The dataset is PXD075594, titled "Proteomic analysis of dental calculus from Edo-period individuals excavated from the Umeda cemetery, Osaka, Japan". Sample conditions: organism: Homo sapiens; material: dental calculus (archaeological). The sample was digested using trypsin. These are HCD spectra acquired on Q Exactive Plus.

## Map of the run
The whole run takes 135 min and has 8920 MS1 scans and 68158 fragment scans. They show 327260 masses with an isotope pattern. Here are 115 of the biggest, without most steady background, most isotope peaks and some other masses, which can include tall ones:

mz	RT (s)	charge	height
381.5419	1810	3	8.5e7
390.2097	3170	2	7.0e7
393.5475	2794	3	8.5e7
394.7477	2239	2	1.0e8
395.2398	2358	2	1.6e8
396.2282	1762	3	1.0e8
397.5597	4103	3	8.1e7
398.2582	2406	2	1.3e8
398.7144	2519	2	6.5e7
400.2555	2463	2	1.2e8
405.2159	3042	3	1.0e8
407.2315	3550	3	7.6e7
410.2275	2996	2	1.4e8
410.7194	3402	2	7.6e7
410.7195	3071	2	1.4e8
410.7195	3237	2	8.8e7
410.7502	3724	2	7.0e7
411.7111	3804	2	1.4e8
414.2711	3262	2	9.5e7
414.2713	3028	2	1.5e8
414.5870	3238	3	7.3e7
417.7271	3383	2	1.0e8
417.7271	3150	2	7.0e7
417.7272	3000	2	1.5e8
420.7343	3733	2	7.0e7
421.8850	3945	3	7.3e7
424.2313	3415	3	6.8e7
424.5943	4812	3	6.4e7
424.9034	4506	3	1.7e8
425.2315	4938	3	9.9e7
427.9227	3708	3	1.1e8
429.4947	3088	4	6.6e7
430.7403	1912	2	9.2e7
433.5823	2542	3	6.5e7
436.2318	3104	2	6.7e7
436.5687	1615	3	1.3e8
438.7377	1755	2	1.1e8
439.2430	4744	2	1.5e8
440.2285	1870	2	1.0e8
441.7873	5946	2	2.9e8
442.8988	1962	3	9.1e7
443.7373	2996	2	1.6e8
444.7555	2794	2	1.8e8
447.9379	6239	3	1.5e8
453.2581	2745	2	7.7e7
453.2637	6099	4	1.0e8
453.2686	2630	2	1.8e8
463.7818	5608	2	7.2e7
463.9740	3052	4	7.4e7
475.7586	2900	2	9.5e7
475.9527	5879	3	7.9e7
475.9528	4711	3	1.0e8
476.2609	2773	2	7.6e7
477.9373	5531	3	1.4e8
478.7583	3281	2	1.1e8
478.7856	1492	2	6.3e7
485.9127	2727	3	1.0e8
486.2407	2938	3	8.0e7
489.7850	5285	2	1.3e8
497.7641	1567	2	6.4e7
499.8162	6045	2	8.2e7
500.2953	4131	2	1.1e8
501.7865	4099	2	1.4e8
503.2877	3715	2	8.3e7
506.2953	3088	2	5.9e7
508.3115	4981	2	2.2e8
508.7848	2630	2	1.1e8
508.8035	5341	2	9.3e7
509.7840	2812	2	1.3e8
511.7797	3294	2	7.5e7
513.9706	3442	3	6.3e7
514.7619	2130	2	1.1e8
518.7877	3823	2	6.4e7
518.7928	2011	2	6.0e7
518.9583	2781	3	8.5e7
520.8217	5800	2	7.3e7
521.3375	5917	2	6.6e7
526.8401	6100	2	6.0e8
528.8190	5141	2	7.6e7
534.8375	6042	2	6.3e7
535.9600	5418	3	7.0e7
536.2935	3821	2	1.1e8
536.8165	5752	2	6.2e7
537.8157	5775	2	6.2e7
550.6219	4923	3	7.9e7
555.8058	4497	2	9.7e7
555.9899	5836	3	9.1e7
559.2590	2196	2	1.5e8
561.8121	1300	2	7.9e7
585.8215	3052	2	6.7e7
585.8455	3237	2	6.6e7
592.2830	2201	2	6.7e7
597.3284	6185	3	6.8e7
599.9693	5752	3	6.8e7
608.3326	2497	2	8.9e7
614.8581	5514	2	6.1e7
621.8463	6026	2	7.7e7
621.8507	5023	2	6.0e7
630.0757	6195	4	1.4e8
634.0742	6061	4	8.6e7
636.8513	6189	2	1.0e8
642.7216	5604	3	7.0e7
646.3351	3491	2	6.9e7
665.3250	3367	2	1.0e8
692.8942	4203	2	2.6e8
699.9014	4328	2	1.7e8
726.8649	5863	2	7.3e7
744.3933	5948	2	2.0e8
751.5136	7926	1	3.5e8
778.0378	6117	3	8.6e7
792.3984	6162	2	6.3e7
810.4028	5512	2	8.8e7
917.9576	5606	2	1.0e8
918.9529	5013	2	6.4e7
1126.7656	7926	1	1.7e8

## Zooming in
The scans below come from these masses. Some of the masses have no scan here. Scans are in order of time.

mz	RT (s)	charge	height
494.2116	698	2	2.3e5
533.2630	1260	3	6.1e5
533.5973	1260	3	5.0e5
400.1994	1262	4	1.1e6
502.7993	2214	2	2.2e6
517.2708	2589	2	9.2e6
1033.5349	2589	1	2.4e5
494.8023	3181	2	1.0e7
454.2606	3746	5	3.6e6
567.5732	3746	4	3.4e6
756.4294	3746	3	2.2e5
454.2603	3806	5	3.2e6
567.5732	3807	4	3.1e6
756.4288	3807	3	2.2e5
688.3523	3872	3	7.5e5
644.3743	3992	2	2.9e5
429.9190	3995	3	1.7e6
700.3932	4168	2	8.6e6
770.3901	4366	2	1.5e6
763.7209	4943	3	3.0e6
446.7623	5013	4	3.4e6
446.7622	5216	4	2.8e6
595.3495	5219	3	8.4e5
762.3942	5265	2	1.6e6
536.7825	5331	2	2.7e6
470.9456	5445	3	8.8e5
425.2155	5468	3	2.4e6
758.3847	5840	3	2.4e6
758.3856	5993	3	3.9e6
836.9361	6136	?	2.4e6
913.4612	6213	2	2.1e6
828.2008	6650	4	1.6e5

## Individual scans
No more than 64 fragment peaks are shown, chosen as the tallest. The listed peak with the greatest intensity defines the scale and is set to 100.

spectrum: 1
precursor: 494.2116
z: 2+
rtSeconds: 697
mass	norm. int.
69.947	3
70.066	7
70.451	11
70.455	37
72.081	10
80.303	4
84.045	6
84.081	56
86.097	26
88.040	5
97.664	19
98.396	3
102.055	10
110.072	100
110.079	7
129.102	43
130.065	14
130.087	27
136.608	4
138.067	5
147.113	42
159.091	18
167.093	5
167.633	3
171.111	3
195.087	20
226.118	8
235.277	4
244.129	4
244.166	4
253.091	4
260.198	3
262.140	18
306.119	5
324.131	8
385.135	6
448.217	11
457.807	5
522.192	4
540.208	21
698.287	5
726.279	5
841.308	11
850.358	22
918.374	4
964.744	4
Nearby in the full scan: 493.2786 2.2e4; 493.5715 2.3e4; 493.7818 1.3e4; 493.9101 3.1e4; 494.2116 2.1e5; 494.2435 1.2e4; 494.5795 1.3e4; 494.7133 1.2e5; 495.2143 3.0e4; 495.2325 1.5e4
Best match: HGESEWN(+0.98)K
Estimated confidence: 99%
Peak labels: 84.045 (Imm-E-H2O), 84.081 (Imm-K-NH3), 102.055 (Imm-E), 110.072 (Imm-H), 129.102 (y1-H2O), 130.087 (y1-NH3), 147.113 (y1), 159.091 (Imm-W), 167.093 (a2), 195.087 (b2), 244.129 (y2-H2O), 262.140 (y2), 306.119 (b3-H2O), 324.131 (b3), 448.217 (y3), 522.192 (b5-H2O), 540.208 (b5), 698.287 (a6), 726.279 (b6), 841.308 (b7), 850.358 (y7)

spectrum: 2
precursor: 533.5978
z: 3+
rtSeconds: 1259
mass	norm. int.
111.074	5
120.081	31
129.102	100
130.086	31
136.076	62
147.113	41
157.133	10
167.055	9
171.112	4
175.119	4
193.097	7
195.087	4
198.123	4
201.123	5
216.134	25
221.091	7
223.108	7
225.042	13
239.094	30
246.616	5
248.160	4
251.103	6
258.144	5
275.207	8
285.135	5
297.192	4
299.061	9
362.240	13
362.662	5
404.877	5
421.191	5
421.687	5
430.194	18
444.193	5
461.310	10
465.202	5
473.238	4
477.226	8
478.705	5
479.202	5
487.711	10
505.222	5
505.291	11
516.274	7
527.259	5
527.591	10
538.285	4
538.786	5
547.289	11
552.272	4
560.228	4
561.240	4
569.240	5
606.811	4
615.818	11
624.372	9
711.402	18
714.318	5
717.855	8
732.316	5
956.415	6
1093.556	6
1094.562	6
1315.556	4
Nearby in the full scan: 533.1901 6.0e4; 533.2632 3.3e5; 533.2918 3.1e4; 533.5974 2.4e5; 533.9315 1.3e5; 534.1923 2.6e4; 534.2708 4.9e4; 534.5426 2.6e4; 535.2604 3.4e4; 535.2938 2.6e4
Best match: YGFHGTSHSYVSKK selected as M+1
Estimated confidence: 99%
Peak labels: 120.081 (Imm-F), 129.102 (y1-H2O), 130.086 (y1-NH3), 136.076 (Imm-Y), 147.113 (y1), 193.097 (a2), 195.087 (internal HG), 198.123 (internal SK-H2O), 216.134 (internal SK), 221.091 (b2), 223.108 (internal SY-CO), 251.103 (internal SY), 275.207 (y2), 285.135 (internal FH), 362.240 (y3), 444.193 (b8^2), 461.310 (y4), 477.226 (a4), 478.705 (b9-H2O^2), 487.711 (b9^2), 505.222 (b4), 527.259 (precursor-H2O^3), 527.591 (precursor-NH3^3), 538.285 (y10-H2O^2), 538.786 (y10-H2O^2 13C), 547.289 (y10^2), 560.228 (b10-H2O^2), 569.240 (b10^2), 606.811 (y11-H2O^2), 615.818 (y11^2), 624.372 (y5), 711.402 (y6), 717.855 (y13^2), 732.316 (b7-H2O), 956.415 (b9-H2O), 1093.556 (y10), 1094.562 (y10 13C)

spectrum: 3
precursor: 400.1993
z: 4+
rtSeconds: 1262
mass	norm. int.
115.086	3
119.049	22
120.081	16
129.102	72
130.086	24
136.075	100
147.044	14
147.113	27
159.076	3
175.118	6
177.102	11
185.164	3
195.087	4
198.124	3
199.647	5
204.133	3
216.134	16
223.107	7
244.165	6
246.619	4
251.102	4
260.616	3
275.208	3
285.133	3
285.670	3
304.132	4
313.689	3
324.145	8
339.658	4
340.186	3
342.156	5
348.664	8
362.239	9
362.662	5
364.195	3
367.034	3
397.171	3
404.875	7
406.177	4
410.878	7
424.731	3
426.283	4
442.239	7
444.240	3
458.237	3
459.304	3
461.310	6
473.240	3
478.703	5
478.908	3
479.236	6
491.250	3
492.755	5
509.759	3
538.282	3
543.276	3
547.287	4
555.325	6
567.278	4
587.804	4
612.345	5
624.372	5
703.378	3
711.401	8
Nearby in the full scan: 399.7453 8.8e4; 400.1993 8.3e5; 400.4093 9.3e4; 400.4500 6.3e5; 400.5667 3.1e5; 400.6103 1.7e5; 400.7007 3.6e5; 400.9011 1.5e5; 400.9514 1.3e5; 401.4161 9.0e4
Best match: YGFHGTSHSYVSKK
Estimated confidence: 99%
Peak labels: 120.081 (Imm-F), 129.102 (y1-H2O), 130.086 (y1-NH3), 136.075 (Imm-Y), 147.113 (y1), 159.076 (internal GT), 195.087 (internal HG), 198.124 (internal SK-H2O), 216.134 (internal SK), 223.107 (internal SY-CO), 251.102 (internal SY), 275.208 (y2), 285.133 (internal FH), 342.156 (internal GFH), 362.239 (y3), 410.878 (y11^3), 424.731 (y7^2), 461.310 (y4), 478.703 (b9-H2O^2), 478.908 (y13^3), 538.282 (y10-H2O^2), 547.287 (y10^2), 624.372 (y5), 711.401 (y6)

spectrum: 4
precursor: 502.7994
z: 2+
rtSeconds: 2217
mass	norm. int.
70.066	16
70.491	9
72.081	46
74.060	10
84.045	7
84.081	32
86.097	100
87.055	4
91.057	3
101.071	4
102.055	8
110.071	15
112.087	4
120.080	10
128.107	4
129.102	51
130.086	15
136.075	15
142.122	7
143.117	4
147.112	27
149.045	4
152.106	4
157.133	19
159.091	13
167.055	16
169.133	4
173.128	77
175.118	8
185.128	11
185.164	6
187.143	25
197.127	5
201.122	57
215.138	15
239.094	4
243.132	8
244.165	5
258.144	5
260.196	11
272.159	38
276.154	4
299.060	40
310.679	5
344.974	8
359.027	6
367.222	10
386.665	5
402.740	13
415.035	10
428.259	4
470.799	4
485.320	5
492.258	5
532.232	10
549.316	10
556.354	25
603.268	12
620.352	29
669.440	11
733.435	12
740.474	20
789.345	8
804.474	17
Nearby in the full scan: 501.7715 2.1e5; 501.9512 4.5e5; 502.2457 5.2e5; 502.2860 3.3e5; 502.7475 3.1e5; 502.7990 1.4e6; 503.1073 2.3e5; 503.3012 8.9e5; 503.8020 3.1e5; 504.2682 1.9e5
Best match: SLAIAVM(+15.99)RK
Estimated confidence: 99%
Peak labels: 72.081 (Imm-V), 84.081 (Imm-K-NH3), 86.097 (Imm-L/I), 112.087 (Imm-R-NH3), 129.102 (y1-H2O), 130.086 (y1-NH3), 147.112 (y1), 157.133 (internal LA-CO), 173.128 (a2), 185.128 (internal LA), 201.122 (b2), 244.165 (a3), 272.159 (b3), 310.679 (y5^2), 367.222 (y6^2), 402.740 (y7^2), 470.799 (precursor-CH4SO^2), 485.320 (y4-CH4SO), 549.316 (y4), 556.354 (y5-CH4SO), 620.352 (y5), 669.440 (y6-CH4SO), 733.435 (y6), 740.474 (y7-CH4SO), 804.474 (y7)

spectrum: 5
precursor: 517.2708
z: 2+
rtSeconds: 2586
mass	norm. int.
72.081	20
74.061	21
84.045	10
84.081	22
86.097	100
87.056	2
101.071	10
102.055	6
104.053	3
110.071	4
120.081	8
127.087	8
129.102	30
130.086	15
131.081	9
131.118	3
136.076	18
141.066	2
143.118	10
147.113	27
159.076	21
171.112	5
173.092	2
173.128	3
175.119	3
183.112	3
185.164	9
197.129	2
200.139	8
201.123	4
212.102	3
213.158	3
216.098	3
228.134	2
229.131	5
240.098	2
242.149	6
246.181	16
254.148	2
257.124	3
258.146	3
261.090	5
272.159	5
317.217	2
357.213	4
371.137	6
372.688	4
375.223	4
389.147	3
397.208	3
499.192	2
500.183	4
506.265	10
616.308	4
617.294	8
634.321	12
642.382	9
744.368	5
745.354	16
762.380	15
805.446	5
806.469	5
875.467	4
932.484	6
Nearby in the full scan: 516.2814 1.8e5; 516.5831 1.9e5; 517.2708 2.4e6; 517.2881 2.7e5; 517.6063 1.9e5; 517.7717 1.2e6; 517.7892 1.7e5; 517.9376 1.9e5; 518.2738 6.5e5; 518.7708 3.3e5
Best match: TGLQQMEVK
Estimated confidence: 99%
Peak labels: 72.081 (Imm-V), 74.061 (a1), 84.045 (Imm-E-H2O), 84.081 (Imm-K-NH3), 86.097 (Imm-L/I), 101.071 (Imm-Q), 102.055 (Imm-E), 104.053 (Imm-M), 129.102 (y1-H2O), 130.086 (y1-NH3), 131.081 (a2), 141.066 (b2-H2O), 143.118 (internal GL-CO), 147.113 (y1), 159.076 (b2), 171.112 (internal GL), 229.131 (internal QQ-CO), 242.149 (internal LQ), 246.181 (y2), 254.148 (b3-H2O), 257.124 (internal QQ), 261.090 (internal ME), 272.159 (b3), 357.213 (y3-H2O), 371.137 (internal QME-H2O), 372.688 (y6-H2O^2), 375.223 (y3), 389.147 (internal QME), 506.265 (y4), 616.308 (y5-H2O), 617.294 (y5-NH3), 634.321 (y5), 744.368 (y6-H2O), 745.354 (y6-NH3), 762.380 (y6), 875.467 (y7), 932.484 (y8)

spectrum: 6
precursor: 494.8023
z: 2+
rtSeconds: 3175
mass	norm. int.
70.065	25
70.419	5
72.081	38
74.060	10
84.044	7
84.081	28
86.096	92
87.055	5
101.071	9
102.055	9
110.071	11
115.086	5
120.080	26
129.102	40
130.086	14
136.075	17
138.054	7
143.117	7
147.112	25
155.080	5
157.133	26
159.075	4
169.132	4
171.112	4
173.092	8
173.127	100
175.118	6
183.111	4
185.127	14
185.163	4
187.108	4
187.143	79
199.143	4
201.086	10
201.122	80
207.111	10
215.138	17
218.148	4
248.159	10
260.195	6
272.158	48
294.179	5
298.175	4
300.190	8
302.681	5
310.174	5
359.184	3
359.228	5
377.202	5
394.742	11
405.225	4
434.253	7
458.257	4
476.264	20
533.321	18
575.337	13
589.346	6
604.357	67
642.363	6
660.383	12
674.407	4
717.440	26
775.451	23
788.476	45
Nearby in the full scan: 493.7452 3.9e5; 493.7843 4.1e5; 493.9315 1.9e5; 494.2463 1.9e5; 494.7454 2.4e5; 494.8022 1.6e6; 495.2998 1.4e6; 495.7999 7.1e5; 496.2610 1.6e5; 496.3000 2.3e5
Relative to scan 4, the neutral mass is about 15.99 Da lighter. Recurring here: scan 4's b2, b3 and y1. Shifted by that mass, divided by the ion's charge: scan 4's y4 to 533.321, y5 to 604.357, y5^2 to 302.681, y6 to 717.440, y6^2 to 359.228.
Best match: SLAIAVMRK
Estimated confidence: 98%
Peak labels: 72.081 (Imm-V), 84.081 (Imm-K-NH3), 86.096 (Imm-L/I), 129.102 (y1-H2O), 130.086 (y1-NH3), 143.117 (internal AV-CO), 147.112 (y1), 157.133 (internal LA-CO), 171.112 (internal AV), 173.127 (a2), 183.111 (b2-H2O), 185.127 (internal LA), 201.122 (b2), 272.158 (b3), 302.681 (y5^2), 359.228 (y6^2), 394.742 (y7^2), 434.253 (y3), 533.321 (y4), 604.357 (y5), 717.440 (y6), 788.476 (y7)

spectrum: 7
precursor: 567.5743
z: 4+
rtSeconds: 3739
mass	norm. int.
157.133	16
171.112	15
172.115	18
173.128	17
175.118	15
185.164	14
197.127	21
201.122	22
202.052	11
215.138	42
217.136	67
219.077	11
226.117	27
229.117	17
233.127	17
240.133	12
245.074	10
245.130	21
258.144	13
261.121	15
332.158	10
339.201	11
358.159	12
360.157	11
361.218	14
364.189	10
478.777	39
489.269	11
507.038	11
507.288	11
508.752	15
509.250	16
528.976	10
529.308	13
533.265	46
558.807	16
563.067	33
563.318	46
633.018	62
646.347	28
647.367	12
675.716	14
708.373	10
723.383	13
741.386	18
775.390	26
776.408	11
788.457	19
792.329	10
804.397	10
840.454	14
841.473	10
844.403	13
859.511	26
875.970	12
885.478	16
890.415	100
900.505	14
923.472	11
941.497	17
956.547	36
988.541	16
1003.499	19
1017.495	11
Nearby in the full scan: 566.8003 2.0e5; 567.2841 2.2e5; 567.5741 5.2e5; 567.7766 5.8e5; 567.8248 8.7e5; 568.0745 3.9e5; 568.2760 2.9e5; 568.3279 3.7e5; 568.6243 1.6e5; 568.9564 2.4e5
Best match: EIKPSESRVALTPAGVRELSK
Estimated confidence: 85%
Peak labels: 215.138 (a2), 226.117 (internal PAG), 478.777 (y9^2), 507.038 (y19^4), 507.288 (y19^4 13C), 563.067 (precursor-H2O^4), 563.318 (precursor-NH3^4), 633.018 (y18^3), 675.716 (y19^3), 788.457 (y7), 900.505 (y17^2), 956.547 (y9)

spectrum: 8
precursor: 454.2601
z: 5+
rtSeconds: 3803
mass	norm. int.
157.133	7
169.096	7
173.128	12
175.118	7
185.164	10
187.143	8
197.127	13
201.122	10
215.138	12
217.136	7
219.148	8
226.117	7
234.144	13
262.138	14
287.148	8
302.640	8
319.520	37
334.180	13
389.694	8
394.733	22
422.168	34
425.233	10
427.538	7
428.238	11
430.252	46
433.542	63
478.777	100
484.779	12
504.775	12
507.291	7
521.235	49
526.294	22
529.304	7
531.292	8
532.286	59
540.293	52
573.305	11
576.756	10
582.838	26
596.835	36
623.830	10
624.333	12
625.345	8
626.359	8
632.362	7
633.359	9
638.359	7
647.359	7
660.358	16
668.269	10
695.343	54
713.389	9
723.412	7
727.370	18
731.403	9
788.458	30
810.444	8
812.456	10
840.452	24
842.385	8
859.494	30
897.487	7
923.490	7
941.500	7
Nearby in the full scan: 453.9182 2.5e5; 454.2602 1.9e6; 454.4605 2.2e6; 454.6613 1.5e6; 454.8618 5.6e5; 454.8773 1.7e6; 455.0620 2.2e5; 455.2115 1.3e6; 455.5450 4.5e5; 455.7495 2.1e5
Best match: EIKPSESRVALTPAGVRELSK
Estimated confidence: 90%
Peak labels: 215.138 (a2), 226.117 (internal PAG), 234.144 (y2), 319.520 (y9^3), 394.733 (y7^2), 430.252 (y8^2), 478.777 (y9^2), 504.775 (b9-H2O^2), 529.304 (y10^2), 540.293 (b10-H2O^2), 596.835 (b11-H2O^2), 647.359 (b12-H2O^2), 731.403 (b14-H2O^2), 788.458 (y7), 859.494 (y8)

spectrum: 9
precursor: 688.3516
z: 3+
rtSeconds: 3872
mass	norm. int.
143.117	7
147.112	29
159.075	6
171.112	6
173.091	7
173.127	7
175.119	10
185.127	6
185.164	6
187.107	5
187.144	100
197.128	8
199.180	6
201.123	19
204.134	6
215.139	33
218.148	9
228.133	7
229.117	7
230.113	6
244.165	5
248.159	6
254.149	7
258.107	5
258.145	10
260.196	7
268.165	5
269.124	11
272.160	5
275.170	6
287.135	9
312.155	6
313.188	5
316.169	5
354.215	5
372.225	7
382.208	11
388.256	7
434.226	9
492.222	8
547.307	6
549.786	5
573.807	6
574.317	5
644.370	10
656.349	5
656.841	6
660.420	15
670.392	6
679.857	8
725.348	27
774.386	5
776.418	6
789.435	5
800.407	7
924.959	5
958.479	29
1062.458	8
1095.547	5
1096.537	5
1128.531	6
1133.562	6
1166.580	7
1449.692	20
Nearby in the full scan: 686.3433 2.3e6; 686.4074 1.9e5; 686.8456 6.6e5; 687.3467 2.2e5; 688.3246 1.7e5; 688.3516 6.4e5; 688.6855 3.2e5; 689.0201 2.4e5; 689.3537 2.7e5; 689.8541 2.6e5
Best match: TIGGATLPADAHPATDADLQK
Estimated confidence: 99%
Peak labels: 143.117 (internal IG-CO), 147.112 (y1), 171.112 (internal IG), 173.091 (internal AT), 187.144 (a2), 197.128 (b2-H2O), 201.123 (internal DL-CO), 215.139 (b2), 228.133 (internal IGG), 229.117 (internal DL), 230.113 (internal GAT), 244.165 (a3), 254.149 (b3-H2O), 258.107 (internal ADA), 258.145 (y2-NH3), 272.160 (b3), 275.170 (y2), 287.135 (internal GGAT), 382.208 (b5-H2O), 388.256 (y3), 492.222 (internal PADAH), 574.317 (y5), 725.348 (y14^2), 924.959 (y19^2), 958.479 (y9), 1095.547 (y10), 1166.580 (y11), 1449.692 (y14)

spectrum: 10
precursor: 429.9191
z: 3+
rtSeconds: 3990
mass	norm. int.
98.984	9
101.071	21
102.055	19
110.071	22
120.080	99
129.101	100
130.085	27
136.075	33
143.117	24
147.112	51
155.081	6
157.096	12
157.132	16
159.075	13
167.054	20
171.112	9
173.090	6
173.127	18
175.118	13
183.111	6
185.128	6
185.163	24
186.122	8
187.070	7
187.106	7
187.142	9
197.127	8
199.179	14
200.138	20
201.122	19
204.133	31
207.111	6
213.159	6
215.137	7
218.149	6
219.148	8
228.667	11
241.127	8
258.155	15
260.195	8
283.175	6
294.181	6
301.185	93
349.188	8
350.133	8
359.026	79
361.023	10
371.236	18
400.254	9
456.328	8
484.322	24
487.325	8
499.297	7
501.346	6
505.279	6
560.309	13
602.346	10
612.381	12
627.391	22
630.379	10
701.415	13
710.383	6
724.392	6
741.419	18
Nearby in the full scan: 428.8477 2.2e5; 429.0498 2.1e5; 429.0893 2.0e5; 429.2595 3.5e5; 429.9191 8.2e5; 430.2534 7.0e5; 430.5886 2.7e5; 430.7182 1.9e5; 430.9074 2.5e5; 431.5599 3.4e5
Best match: TRIIQEFVPGK
Estimated confidence: 99%
Peak labels: 101.071 (Imm-Q), 102.055 (Imm-E), 120.080 (Imm-F), 129.101 (y1-H2O), 130.085 (y1-NH3), 147.112 (y1), 186.122 (b3^2), 187.106 (y2-NH3), 204.133 (y2), 241.127 (b2-NH3), 258.155 (b2), 283.175 (y3-H2O), 301.185 (y3), 371.236 (b3), 400.254 (y4), 456.328 (a4), 484.322 (b4), 612.381 (b5), 724.392 (b6-NH3), 741.419 (b6)

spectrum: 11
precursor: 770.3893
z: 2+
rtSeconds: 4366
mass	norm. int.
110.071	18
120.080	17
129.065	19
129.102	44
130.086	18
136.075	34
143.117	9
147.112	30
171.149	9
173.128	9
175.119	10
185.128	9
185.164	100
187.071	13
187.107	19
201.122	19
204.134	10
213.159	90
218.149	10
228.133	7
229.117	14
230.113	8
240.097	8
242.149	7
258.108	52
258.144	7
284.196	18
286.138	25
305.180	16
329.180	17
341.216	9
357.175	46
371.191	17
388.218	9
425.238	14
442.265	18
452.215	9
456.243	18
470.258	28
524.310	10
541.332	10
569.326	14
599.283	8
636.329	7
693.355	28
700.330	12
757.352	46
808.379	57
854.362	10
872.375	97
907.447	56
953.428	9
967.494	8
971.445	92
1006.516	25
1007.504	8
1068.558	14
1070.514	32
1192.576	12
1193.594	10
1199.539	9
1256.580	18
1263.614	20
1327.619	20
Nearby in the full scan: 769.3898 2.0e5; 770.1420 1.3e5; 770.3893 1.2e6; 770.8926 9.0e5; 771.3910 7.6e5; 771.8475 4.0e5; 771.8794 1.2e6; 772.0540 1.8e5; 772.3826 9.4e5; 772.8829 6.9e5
Best match: VLAGEVVDGTFM(+15.99)SAK
Estimated confidence: 99%
Peak labels: 120.080 (Imm-F), 129.065 (internal AG), 129.102 (y1-H2O), 130.086 (y1-NH3), 147.112 (y1), 185.128 (internal LA), 185.164 (a2), 187.071 (internal GE), 201.122 (y2-NH3), 213.159 (b2), 218.149 (y2), 229.117 (internal EV), 240.097 (internal AGE-H2O), 242.149 (internal LAG), 258.108 (internal AGE), 284.196 (b3), 286.138 (internal GEV), 305.180 (y3), 341.216 (b4), 357.175 (internal AGEV), 371.191 (internal LAGE), 388.218 (y4-CH4SO), 442.265 (a5), 452.215 (y4), 470.258 (b5), 541.332 (a6), 569.326 (b6), 599.283 (y5), 636.329 (y6-CH4SO), 693.355 (y7-CH4SO), 700.330 (y6), 757.352 (y7), 808.379 (y8-CH4SO), 854.362 (y8-H2O), 872.375 (y8), 907.447 (y9-CH4SO), 953.428 (y9-H2O), 971.445 (y9), 1006.516 (y10-CH4SO), 1070.514 (y10), 1192.576 (y12-CH4SO), 1256.580 (y12), 1263.614 (y13-CH4SO), 1327.619 (y13)

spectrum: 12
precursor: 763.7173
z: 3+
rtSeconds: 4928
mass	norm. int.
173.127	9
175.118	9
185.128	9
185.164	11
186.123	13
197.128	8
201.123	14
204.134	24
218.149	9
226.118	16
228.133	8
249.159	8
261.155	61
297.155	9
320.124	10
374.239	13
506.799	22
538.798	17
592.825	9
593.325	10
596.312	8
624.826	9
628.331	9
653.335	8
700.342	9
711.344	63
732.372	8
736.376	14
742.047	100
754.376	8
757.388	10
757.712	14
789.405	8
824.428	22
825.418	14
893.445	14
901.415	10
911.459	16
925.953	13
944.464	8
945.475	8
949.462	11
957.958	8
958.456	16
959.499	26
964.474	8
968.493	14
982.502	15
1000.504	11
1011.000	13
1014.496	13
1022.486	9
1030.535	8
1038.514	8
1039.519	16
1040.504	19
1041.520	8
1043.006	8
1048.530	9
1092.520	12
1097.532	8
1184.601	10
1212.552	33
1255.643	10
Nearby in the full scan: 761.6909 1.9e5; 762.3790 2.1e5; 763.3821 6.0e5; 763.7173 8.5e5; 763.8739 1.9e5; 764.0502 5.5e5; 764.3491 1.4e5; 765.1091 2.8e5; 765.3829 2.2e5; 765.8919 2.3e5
Best match: RYIYDLSEGDATM(+15.99)RNLLGGK selected as M+1
Estimated confidence: 99%
Peak labels: 173.127 (internal LS-CO), 186.123 (y2-H2O), 201.123 (internal LS), 204.134 (y2), 228.133 (internal NL), 261.155 (y3), 374.239 (y4), 506.799 (y10-CH4SO^2), 538.798 (y10^2), 592.825 (y12-CH4SO^2), 593.325 (y12-CH4SO^2 13C), 596.312 (b4), 624.826 (y12^2), 711.344 (b5), 742.047 (precursor-CH4SO^3), 757.388 (precursor-H2O^3), 757.712 (precursor-NH3^3), 789.405 (y15^2), 824.428 (b6), 893.445 (b7-H2O), 901.415 (b15^2), 911.459 (b7), 957.958 (b16^2), 958.456 (b16^2 13C), 1014.496 (b17^2), 1022.486 (b8-H2O), 1040.504 (b8), 1043.006 (b18^2), 1097.532 (b9), 1212.552 (b10)

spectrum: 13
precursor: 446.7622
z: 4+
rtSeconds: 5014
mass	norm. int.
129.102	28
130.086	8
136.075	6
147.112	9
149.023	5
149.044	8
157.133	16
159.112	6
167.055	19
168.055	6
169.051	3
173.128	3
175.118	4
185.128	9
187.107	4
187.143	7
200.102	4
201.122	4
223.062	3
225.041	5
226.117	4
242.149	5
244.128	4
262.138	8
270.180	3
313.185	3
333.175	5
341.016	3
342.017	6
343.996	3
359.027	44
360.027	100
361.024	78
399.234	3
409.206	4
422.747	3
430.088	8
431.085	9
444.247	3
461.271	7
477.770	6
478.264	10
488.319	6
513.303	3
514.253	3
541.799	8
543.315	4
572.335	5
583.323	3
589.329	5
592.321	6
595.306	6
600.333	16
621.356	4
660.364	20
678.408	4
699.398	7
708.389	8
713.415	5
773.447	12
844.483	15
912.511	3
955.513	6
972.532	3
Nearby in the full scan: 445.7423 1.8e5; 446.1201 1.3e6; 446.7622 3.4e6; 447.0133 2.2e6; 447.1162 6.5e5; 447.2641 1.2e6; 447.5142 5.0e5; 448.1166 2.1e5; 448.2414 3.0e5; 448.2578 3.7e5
Best match: VSDKLGVIQALAQKADK
Estimated confidence: 99%
Peak labels: 129.102 (y1-H2O), 130.086 (y1-NH3), 147.112 (y1), 159.112 (a2), 187.107 (b2), 244.128 (y2-H2O), 262.138 (y2), 270.180 (internal LGV), 313.185 (internal IQA), 333.175 (y3), 399.234 (internal AQKA), 422.747 (y8^2), 444.247 (y4-NH3), 461.271 (y4), 477.770 (y9-H2O^2), 478.264 (y9-NH3^2), 543.315 (b5), 572.335 (a6), 589.329 (y5), 600.333 (b6), 621.356 (y12^2), 660.364 (y6), 699.398 (b7), 773.447 (y7), 844.483 (y8), 955.513 (y9-NH3)

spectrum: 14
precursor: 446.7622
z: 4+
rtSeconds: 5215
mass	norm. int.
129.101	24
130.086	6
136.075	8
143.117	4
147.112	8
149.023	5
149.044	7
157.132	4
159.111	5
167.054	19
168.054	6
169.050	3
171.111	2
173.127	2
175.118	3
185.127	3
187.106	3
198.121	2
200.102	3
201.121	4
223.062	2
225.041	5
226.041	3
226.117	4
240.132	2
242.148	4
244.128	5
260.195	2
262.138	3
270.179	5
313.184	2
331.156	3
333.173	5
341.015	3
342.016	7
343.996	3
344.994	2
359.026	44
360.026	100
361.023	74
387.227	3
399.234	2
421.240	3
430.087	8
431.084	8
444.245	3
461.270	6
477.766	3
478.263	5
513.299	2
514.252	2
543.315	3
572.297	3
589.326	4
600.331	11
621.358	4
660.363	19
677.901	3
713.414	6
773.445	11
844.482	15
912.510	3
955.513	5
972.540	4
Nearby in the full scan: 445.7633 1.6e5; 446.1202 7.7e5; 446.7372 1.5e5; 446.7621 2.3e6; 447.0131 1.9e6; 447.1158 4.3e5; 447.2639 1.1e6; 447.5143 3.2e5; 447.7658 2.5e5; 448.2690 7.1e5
Same precursor as scan 13, but 3 min later. The peaks in common include scan 13's y2, y3, y4, y5, y6, y7, y8 and y12^2.
Best match: VSDKLGVIQALAQKADK
Estimated confidence: 98%
Peak labels: 129.101 (y1-H2O), 130.086 (y1-NH3), 147.112 (y1), 159.111 (a2), 187.106 (b2), 244.128 (y2-H2O), 262.138 (y2), 270.179 (internal LGV), 313.184 (internal IQA), 331.156 (internal SDK), 333.173 (y3), 387.227 (y7^2), 399.234 (internal AQKA), 444.245 (y4-NH3), 461.270 (y4), 477.766 (y9-H2O^2), 478.263 (y9-NH3^2), 543.315 (b5), 572.297 (y5-NH3), 589.326 (y5), 600.331 (b6), 621.358 (y12^2), 660.363 (y6), 677.901 (y13^2), 773.445 (y7), 844.482 (y8), 955.513 (y9-NH3), 972.540 (y9)

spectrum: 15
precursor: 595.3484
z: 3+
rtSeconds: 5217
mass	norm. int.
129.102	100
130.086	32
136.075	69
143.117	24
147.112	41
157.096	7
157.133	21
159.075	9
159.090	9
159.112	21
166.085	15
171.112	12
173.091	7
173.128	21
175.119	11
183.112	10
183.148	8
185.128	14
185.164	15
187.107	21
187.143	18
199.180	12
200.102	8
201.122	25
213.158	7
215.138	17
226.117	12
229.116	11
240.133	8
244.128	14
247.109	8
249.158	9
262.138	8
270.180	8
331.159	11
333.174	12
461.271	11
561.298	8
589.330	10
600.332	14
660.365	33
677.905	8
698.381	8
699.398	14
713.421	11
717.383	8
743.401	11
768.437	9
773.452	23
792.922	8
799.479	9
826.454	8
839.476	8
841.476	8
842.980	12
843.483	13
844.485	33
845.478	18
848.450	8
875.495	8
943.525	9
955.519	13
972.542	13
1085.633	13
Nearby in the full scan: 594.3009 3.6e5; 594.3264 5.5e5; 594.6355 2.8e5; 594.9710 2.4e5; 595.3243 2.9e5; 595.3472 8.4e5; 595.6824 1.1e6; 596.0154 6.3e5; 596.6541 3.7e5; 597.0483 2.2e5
Same neutral mass as scan 13, at another charge, but 3 min later. Shared peaks include that scan's y1, y2, y3, y4, y5, y6, y7 and y8.
Best match: VSDKLGVIQALAQKADK
Estimated confidence: 99%
Peak labels: 129.102 (y1-H2O), 130.086 (y1-NH3), 147.112 (y1), 159.112 (a2), 187.107 (b2), 244.128 (y2-H2O), 262.138 (y2), 270.180 (internal LGV), 331.159 (internal SDK), 333.174 (y3), 461.271 (y4), 589.330 (y5), 600.332 (b6), 660.365 (y6), 677.905 (y13^2), 699.398 (b7), 773.452 (y7), 842.980 (y16^2), 843.483 (y16^2 13C), 844.485 (y8), 955.519 (y9-NH3), 972.542 (y9), 1085.633 (y10)

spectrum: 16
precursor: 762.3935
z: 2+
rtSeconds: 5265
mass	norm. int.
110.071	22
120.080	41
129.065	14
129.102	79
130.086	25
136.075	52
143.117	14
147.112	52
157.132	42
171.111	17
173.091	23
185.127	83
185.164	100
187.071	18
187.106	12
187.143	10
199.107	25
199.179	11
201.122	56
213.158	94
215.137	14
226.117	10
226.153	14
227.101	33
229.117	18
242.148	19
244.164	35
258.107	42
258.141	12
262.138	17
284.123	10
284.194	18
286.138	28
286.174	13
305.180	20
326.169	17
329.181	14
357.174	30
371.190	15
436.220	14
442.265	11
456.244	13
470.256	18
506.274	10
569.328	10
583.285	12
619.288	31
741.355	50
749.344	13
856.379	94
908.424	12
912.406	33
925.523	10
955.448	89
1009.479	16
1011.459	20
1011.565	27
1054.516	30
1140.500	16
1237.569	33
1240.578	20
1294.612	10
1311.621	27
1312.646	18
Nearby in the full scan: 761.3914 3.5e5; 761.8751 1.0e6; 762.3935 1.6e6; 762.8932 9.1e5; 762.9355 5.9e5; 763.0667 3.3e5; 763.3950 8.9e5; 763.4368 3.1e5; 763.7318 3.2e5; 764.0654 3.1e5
Relative to scan 11, the neutral mass is about 15.99 Da lighter. Shared peaks include that scan's b2, b3, b5, b6, y1 and y3. Moved by the same mass: scan 11's y4 to 436.220, y5 to 583.285, y7 to 741.355, y8 to 856.379, y9 to 955.448.
Best match: VLAGEVVDGTFMSAK
Estimated confidence: 99%
Peak labels: 120.080 (Imm-F), 129.065 (internal AG), 129.102 (y1-H2O), 130.086 (y1-NH3), 147.112 (y1), 157.132 (internal LA-CO), 185.127 (internal LA), 185.164 (a2), 187.071 (internal GE), 201.122 (y2-NH3), 213.158 (b2), 229.117 (internal EV), 242.148 (internal LAG), 258.107 (internal AGE), 284.194 (b3), 286.138 (internal GEV), 305.180 (y3), 357.174 (internal AGEV), 371.190 (internal LAGE), 436.220 (y4), 442.265 (a5), 470.256 (b5), 569.328 (b6), 583.285 (y5), 741.355 (y7), 856.379 (y8), 955.448 (y9), 1054.516 (y10), 1240.578 (y12), 1311.621 (y13)

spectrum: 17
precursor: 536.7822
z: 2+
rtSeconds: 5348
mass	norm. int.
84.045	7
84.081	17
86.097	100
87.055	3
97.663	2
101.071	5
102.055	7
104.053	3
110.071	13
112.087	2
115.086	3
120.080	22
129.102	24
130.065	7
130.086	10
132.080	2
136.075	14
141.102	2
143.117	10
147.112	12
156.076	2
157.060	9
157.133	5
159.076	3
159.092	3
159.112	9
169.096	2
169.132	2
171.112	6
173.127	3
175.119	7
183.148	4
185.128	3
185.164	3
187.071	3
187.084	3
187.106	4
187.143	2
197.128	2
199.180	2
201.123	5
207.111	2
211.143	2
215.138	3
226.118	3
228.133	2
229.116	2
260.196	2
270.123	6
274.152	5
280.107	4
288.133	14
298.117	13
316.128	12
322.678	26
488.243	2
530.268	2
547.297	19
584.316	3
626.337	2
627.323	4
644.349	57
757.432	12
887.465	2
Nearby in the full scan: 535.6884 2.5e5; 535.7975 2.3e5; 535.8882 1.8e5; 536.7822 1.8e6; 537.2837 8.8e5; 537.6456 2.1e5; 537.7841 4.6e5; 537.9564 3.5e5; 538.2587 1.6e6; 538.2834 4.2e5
Best match: EWLPPQFR
Estimated confidence: 65%
Peak labels: 84.045 (Imm-E-H2O), 86.097 (Imm-L/I), 101.071 (Imm-Q), 102.055 (a1), 112.087 (Imm-R-NH3), 120.080 (Imm-F), 159.092 (Imm-W), 175.119 (y1), 183.148 (internal LP-CO), 211.143 (internal LP), 226.118 (internal PQ), 274.152 (y4^2), 288.133 (a2), 298.117 (b2-H2O), 316.128 (b2), 322.678 (y5^2), 530.268 (y4-NH3), 547.297 (y4), 627.323 (y5-NH3), 644.349 (y5), 757.432 (y6)

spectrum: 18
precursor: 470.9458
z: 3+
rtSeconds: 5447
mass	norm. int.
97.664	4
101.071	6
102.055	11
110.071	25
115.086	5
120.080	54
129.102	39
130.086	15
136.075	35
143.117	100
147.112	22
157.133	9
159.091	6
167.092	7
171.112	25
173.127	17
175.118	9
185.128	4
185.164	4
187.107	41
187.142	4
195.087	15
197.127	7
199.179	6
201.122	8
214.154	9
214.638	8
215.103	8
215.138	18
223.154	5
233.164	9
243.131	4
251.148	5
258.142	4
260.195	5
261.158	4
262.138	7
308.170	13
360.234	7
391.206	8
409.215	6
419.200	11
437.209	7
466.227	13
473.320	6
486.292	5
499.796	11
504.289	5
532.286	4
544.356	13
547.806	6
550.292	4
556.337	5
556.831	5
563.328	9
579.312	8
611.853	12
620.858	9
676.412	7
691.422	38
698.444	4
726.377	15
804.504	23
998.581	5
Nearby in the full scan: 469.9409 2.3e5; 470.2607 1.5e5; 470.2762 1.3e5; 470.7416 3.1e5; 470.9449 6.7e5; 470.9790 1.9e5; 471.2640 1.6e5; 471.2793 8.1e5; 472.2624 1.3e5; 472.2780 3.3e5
Best match: GIEIGHIFALGRK
Estimated confidence: 99%
Peak labels: 102.055 (Imm-E), 110.071 (Imm-H), 120.080 (Imm-F), 129.102 (y1-H2O), 130.086 (y1-NH3), 143.117 (a2), 147.112 (y1), 157.133 (internal AL-CO), 167.092 (internal GH-CO), 171.112 (b2), 185.128 (internal AL), 195.087 (internal GH), 215.138 (internal IE-CO), 223.154 (internal HI-CO), 233.164 (internal IF-CO), 243.131 (internal IE), 251.148 (internal HI), 261.158 (internal IF), 308.170 (internal IGH), 360.234 (y3), 437.209 (internal EIGH), 473.320 (y4), 499.796 (y9^2), 544.356 (y5), 556.337 (y10^2), 611.853 (y11-H2O^2), 620.858 (y11^2), 691.422 (y6), 804.504 (y7), 998.581 (y9)

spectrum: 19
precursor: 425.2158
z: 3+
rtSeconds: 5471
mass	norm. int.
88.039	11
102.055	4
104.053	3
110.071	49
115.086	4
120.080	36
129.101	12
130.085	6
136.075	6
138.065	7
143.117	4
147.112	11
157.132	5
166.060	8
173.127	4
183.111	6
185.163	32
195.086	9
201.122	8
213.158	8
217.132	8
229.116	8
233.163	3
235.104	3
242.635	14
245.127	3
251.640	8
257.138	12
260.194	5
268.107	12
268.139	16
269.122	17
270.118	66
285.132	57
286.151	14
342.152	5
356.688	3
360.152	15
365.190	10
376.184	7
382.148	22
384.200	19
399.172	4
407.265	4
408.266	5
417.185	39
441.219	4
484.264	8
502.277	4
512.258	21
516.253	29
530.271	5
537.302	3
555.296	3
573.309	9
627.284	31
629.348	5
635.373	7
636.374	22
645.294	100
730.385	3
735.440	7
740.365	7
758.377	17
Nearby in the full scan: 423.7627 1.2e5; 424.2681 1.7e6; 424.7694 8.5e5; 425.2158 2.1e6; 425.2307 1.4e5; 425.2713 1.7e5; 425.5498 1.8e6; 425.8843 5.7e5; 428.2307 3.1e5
Best match: ERPFDLVFHGG
Estimated confidence: 99%
Peak labels: 88.039 (Imm-D), 102.055 (a1), 110.071 (Imm-H), 120.080 (Imm-F), 185.163 (internal LV-CO), 195.086 (internal HG), 201.122 (internal DL-CO), 213.158 (internal LV), 217.132 (internal PF-CO), 229.116 (internal DL), 245.127 (internal PF), 257.138 (internal FH-CO), 268.139 (b2-H2O), 269.122 (b2-NH3), 270.118 (y3), 285.132 (internal FH), 286.151 (b2), 342.152 (internal FHG), 360.152 (internal PFD), 365.190 (b3-H2O), 376.184 (internal FDL), 384.200 (internal VFH), 399.172 (y4-H2O), 417.185 (y4), 441.219 (internal VFHG), 502.277 (a4), 512.258 (b4-H2O), 516.253 (y5), 530.271 (b4), 627.284 (b5-H2O), 645.294 (b5), 730.385 (a6), 740.365 (b6-H2O), 758.377 (b6)

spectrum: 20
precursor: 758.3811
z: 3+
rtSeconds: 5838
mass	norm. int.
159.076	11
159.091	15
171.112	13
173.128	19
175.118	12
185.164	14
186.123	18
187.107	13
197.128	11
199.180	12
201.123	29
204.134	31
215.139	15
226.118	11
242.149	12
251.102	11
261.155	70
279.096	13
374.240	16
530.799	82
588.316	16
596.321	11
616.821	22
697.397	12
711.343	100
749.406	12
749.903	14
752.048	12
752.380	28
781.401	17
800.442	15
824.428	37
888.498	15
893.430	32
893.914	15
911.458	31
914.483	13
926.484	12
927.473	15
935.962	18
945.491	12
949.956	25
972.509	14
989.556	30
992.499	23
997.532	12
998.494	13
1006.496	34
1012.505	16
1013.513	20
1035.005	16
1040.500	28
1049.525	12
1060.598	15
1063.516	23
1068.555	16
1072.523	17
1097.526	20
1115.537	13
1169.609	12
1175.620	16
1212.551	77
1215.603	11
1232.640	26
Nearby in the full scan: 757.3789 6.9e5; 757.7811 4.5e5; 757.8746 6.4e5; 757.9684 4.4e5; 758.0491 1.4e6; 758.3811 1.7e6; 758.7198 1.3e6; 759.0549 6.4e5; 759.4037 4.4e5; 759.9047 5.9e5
Best match: RYIYDLSEGDATMRNLLGGK selected as M+1
Estimated confidence: 90%
Peak labels: 171.112 (internal LG), 173.128 (internal LS-CO), 186.123 (y2-H2O), 187.107 (y2-NH3), 201.123 (internal LS), 204.134 (y2), 251.102 (internal YD-CO), 261.155 (y3), 279.096 (internal YD), 374.240 (y4), 530.799 (y10^2), 588.316 (y11^2), 596.321 (b4), 616.821 (y12^2), 711.343 (b5), 752.048 (precursor-H2O^3), 752.380 (precursor-NH3^3), 781.401 (y15^2), 824.428 (b6), 888.498 (y8), 911.458 (b7), 949.956 (b16^2), 989.556 (y9), 1006.496 (b17^2), 1012.505 (a8), 1013.513 (a8 13C), 1035.005 (b18^2), 1040.500 (b8), 1049.525 (y19-H2O^2), 1060.598 (y10), 1063.516 (b19^2), 1097.526 (b9), 1175.620 (y11), 1212.551 (b10), 1215.603 (y12-NH3), 1232.640 (y12)

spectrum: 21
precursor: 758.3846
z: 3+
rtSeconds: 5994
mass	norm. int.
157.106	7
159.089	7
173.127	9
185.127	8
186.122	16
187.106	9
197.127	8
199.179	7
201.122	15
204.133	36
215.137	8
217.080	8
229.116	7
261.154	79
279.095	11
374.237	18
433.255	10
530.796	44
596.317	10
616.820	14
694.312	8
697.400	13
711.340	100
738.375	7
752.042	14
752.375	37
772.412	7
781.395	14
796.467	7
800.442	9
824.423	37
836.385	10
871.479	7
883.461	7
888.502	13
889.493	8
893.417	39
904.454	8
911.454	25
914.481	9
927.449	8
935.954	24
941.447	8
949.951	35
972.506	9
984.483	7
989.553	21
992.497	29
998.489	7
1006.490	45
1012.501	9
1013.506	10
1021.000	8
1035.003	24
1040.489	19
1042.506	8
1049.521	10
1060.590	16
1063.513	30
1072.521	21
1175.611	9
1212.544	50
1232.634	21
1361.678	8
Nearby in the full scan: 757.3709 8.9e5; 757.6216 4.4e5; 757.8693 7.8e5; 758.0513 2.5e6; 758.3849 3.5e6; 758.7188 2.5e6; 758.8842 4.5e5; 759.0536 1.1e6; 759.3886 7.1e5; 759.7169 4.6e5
Best match: RYIYDLSEGDATMRNLLGGK selected as M+1
Estimated confidence: 99%
Peak labels: 173.127 (internal LS-CO), 186.122 (y2-H2O), 187.106 (y2-NH3), 201.122 (internal LS), 204.133 (y2), 217.080 (internal SE), 229.116 (internal DL), 261.154 (y3), 279.095 (internal YD), 374.237 (y4), 433.255 (b3), 530.796 (y10^2), 596.317 (b4), 616.820 (y12^2), 694.312 (b5-NH3), 711.340 (b5), 752.042 (precursor-H2O^3), 752.375 (precursor-NH3^3), 781.395 (y15^2), 824.423 (b6), 836.385 (b14^2), 871.479 (y8-NH3), 883.461 (a7), 888.502 (y8), 911.454 (b7), 949.951 (b16^2), 989.553 (y9), 1006.490 (b17^2), 1012.501 (a8), 1013.506 (a8 13C), 1035.003 (b18^2), 1040.489 (b8), 1060.590 (y10), 1063.513 (b19^2), 1175.611 (y11), 1212.544 (b10), 1232.634 (y12), 1361.678 (y13)

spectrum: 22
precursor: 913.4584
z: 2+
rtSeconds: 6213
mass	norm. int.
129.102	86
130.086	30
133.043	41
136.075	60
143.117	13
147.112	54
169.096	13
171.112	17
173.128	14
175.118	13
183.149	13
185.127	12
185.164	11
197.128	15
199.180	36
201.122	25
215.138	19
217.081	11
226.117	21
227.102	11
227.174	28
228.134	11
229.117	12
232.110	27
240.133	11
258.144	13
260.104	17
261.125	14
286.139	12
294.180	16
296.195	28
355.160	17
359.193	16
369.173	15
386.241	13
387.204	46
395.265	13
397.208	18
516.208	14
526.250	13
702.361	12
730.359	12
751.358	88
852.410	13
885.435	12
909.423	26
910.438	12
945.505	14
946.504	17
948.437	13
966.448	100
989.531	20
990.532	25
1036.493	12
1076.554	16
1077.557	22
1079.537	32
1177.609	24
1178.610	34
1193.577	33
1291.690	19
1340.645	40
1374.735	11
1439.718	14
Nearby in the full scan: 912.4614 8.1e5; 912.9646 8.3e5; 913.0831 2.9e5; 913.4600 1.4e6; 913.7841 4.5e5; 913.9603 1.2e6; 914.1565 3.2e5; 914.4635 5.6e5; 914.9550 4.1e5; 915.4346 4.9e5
Best match: no reliable match

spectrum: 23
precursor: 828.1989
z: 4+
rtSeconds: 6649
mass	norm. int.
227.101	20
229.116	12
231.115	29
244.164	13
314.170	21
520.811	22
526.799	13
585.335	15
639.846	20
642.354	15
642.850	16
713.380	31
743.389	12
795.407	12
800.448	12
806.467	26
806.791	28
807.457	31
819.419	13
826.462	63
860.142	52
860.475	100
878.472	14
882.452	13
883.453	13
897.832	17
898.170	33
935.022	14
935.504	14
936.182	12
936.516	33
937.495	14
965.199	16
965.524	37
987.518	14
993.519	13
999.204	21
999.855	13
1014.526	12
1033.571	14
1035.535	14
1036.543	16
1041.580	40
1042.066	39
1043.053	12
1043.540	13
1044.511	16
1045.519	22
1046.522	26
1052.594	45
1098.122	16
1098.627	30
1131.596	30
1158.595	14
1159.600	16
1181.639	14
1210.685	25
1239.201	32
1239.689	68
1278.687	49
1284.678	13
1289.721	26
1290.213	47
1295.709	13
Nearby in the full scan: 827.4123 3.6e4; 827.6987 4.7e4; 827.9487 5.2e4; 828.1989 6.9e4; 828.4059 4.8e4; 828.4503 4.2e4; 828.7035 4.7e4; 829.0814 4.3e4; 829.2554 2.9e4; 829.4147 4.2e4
Best match: LAETSDLTGPQLTILSRLDN(+0.98)EGPARISQIAK selected as M+1
Estimated confidence: 90%
Peak labels: 314.170 (b3), 520.811 (y10^2), 585.335 (y11^2), 642.850 (y12^2), 860.475 (y24^3), 878.472 (y16^2), 898.170 (y25^3), 935.022 (y17^2), 936.516 (y26^3), 965.524 (y27^3), 993.519 (b28^3), 999.204 (y28^3), 1033.571 (y19-NH3^2), 1042.066 (y19^2), 1098.627 (y20^2), 1239.689 (y23^2), 1284.678 (y12), 1290.213 (y24^2)

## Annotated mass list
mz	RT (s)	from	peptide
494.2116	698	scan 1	HGESEWN(+0.98)K
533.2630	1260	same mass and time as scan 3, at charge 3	YGFHGTSHSYVSKK
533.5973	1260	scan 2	YGFHGTSHSYVSKK selected as M+1
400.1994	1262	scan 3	YGFHGTSHSYVSKK
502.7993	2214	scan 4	SLAIAVM(+15.99)RK
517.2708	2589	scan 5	TGLQQMEVK
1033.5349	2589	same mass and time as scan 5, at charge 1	TGLQQMEVK
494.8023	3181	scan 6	SLAIAVMRK
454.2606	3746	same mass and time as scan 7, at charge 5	EIKPSESRVALTPAGVRELSK
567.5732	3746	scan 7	EIKPSESRVALTPAGVRELSK
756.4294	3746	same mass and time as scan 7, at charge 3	EIKPSESRVALTPAGVRELSK
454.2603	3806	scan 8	EIKPSESRVALTPAGVRELSK
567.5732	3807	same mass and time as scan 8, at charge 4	EIKPSESRVALTPAGVRELSK
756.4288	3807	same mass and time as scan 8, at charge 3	EIKPSESRVALTPAGVRELSK
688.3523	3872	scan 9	TIGGATLPADAHPATDADLQK
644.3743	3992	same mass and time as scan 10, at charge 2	TRIIQEFVPGK
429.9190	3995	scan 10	TRIIQEFVPGK
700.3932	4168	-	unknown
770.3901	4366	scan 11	VLAGEVVDGTFM(+15.99)SAK
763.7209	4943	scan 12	RYIYDLSEGDATM(+15.99)RNLLGGK selected as M+1
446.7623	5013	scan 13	VSDKLGVIQALAQKADK
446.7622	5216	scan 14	VSDKLGVIQALAQKADK
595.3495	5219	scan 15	VSDKLGVIQALAQKADK
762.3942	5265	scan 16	VLAGEVVDGTFMSAK
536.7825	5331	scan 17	EWLPPQFR (uncertain)
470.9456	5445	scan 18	GIEIGHIFALGRK
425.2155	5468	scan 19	ERPFDLVFHGG
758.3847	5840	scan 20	RYIYDLSEGDATMRNLLGGK selected as M+1
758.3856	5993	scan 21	RYIYDLSEGDATMRNLLGGK selected as M+1
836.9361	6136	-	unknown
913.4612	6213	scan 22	unknown
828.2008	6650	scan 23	LAETSDLTGPQLTILSRLDN(+0.98)EGPARISQIAK selected as M+1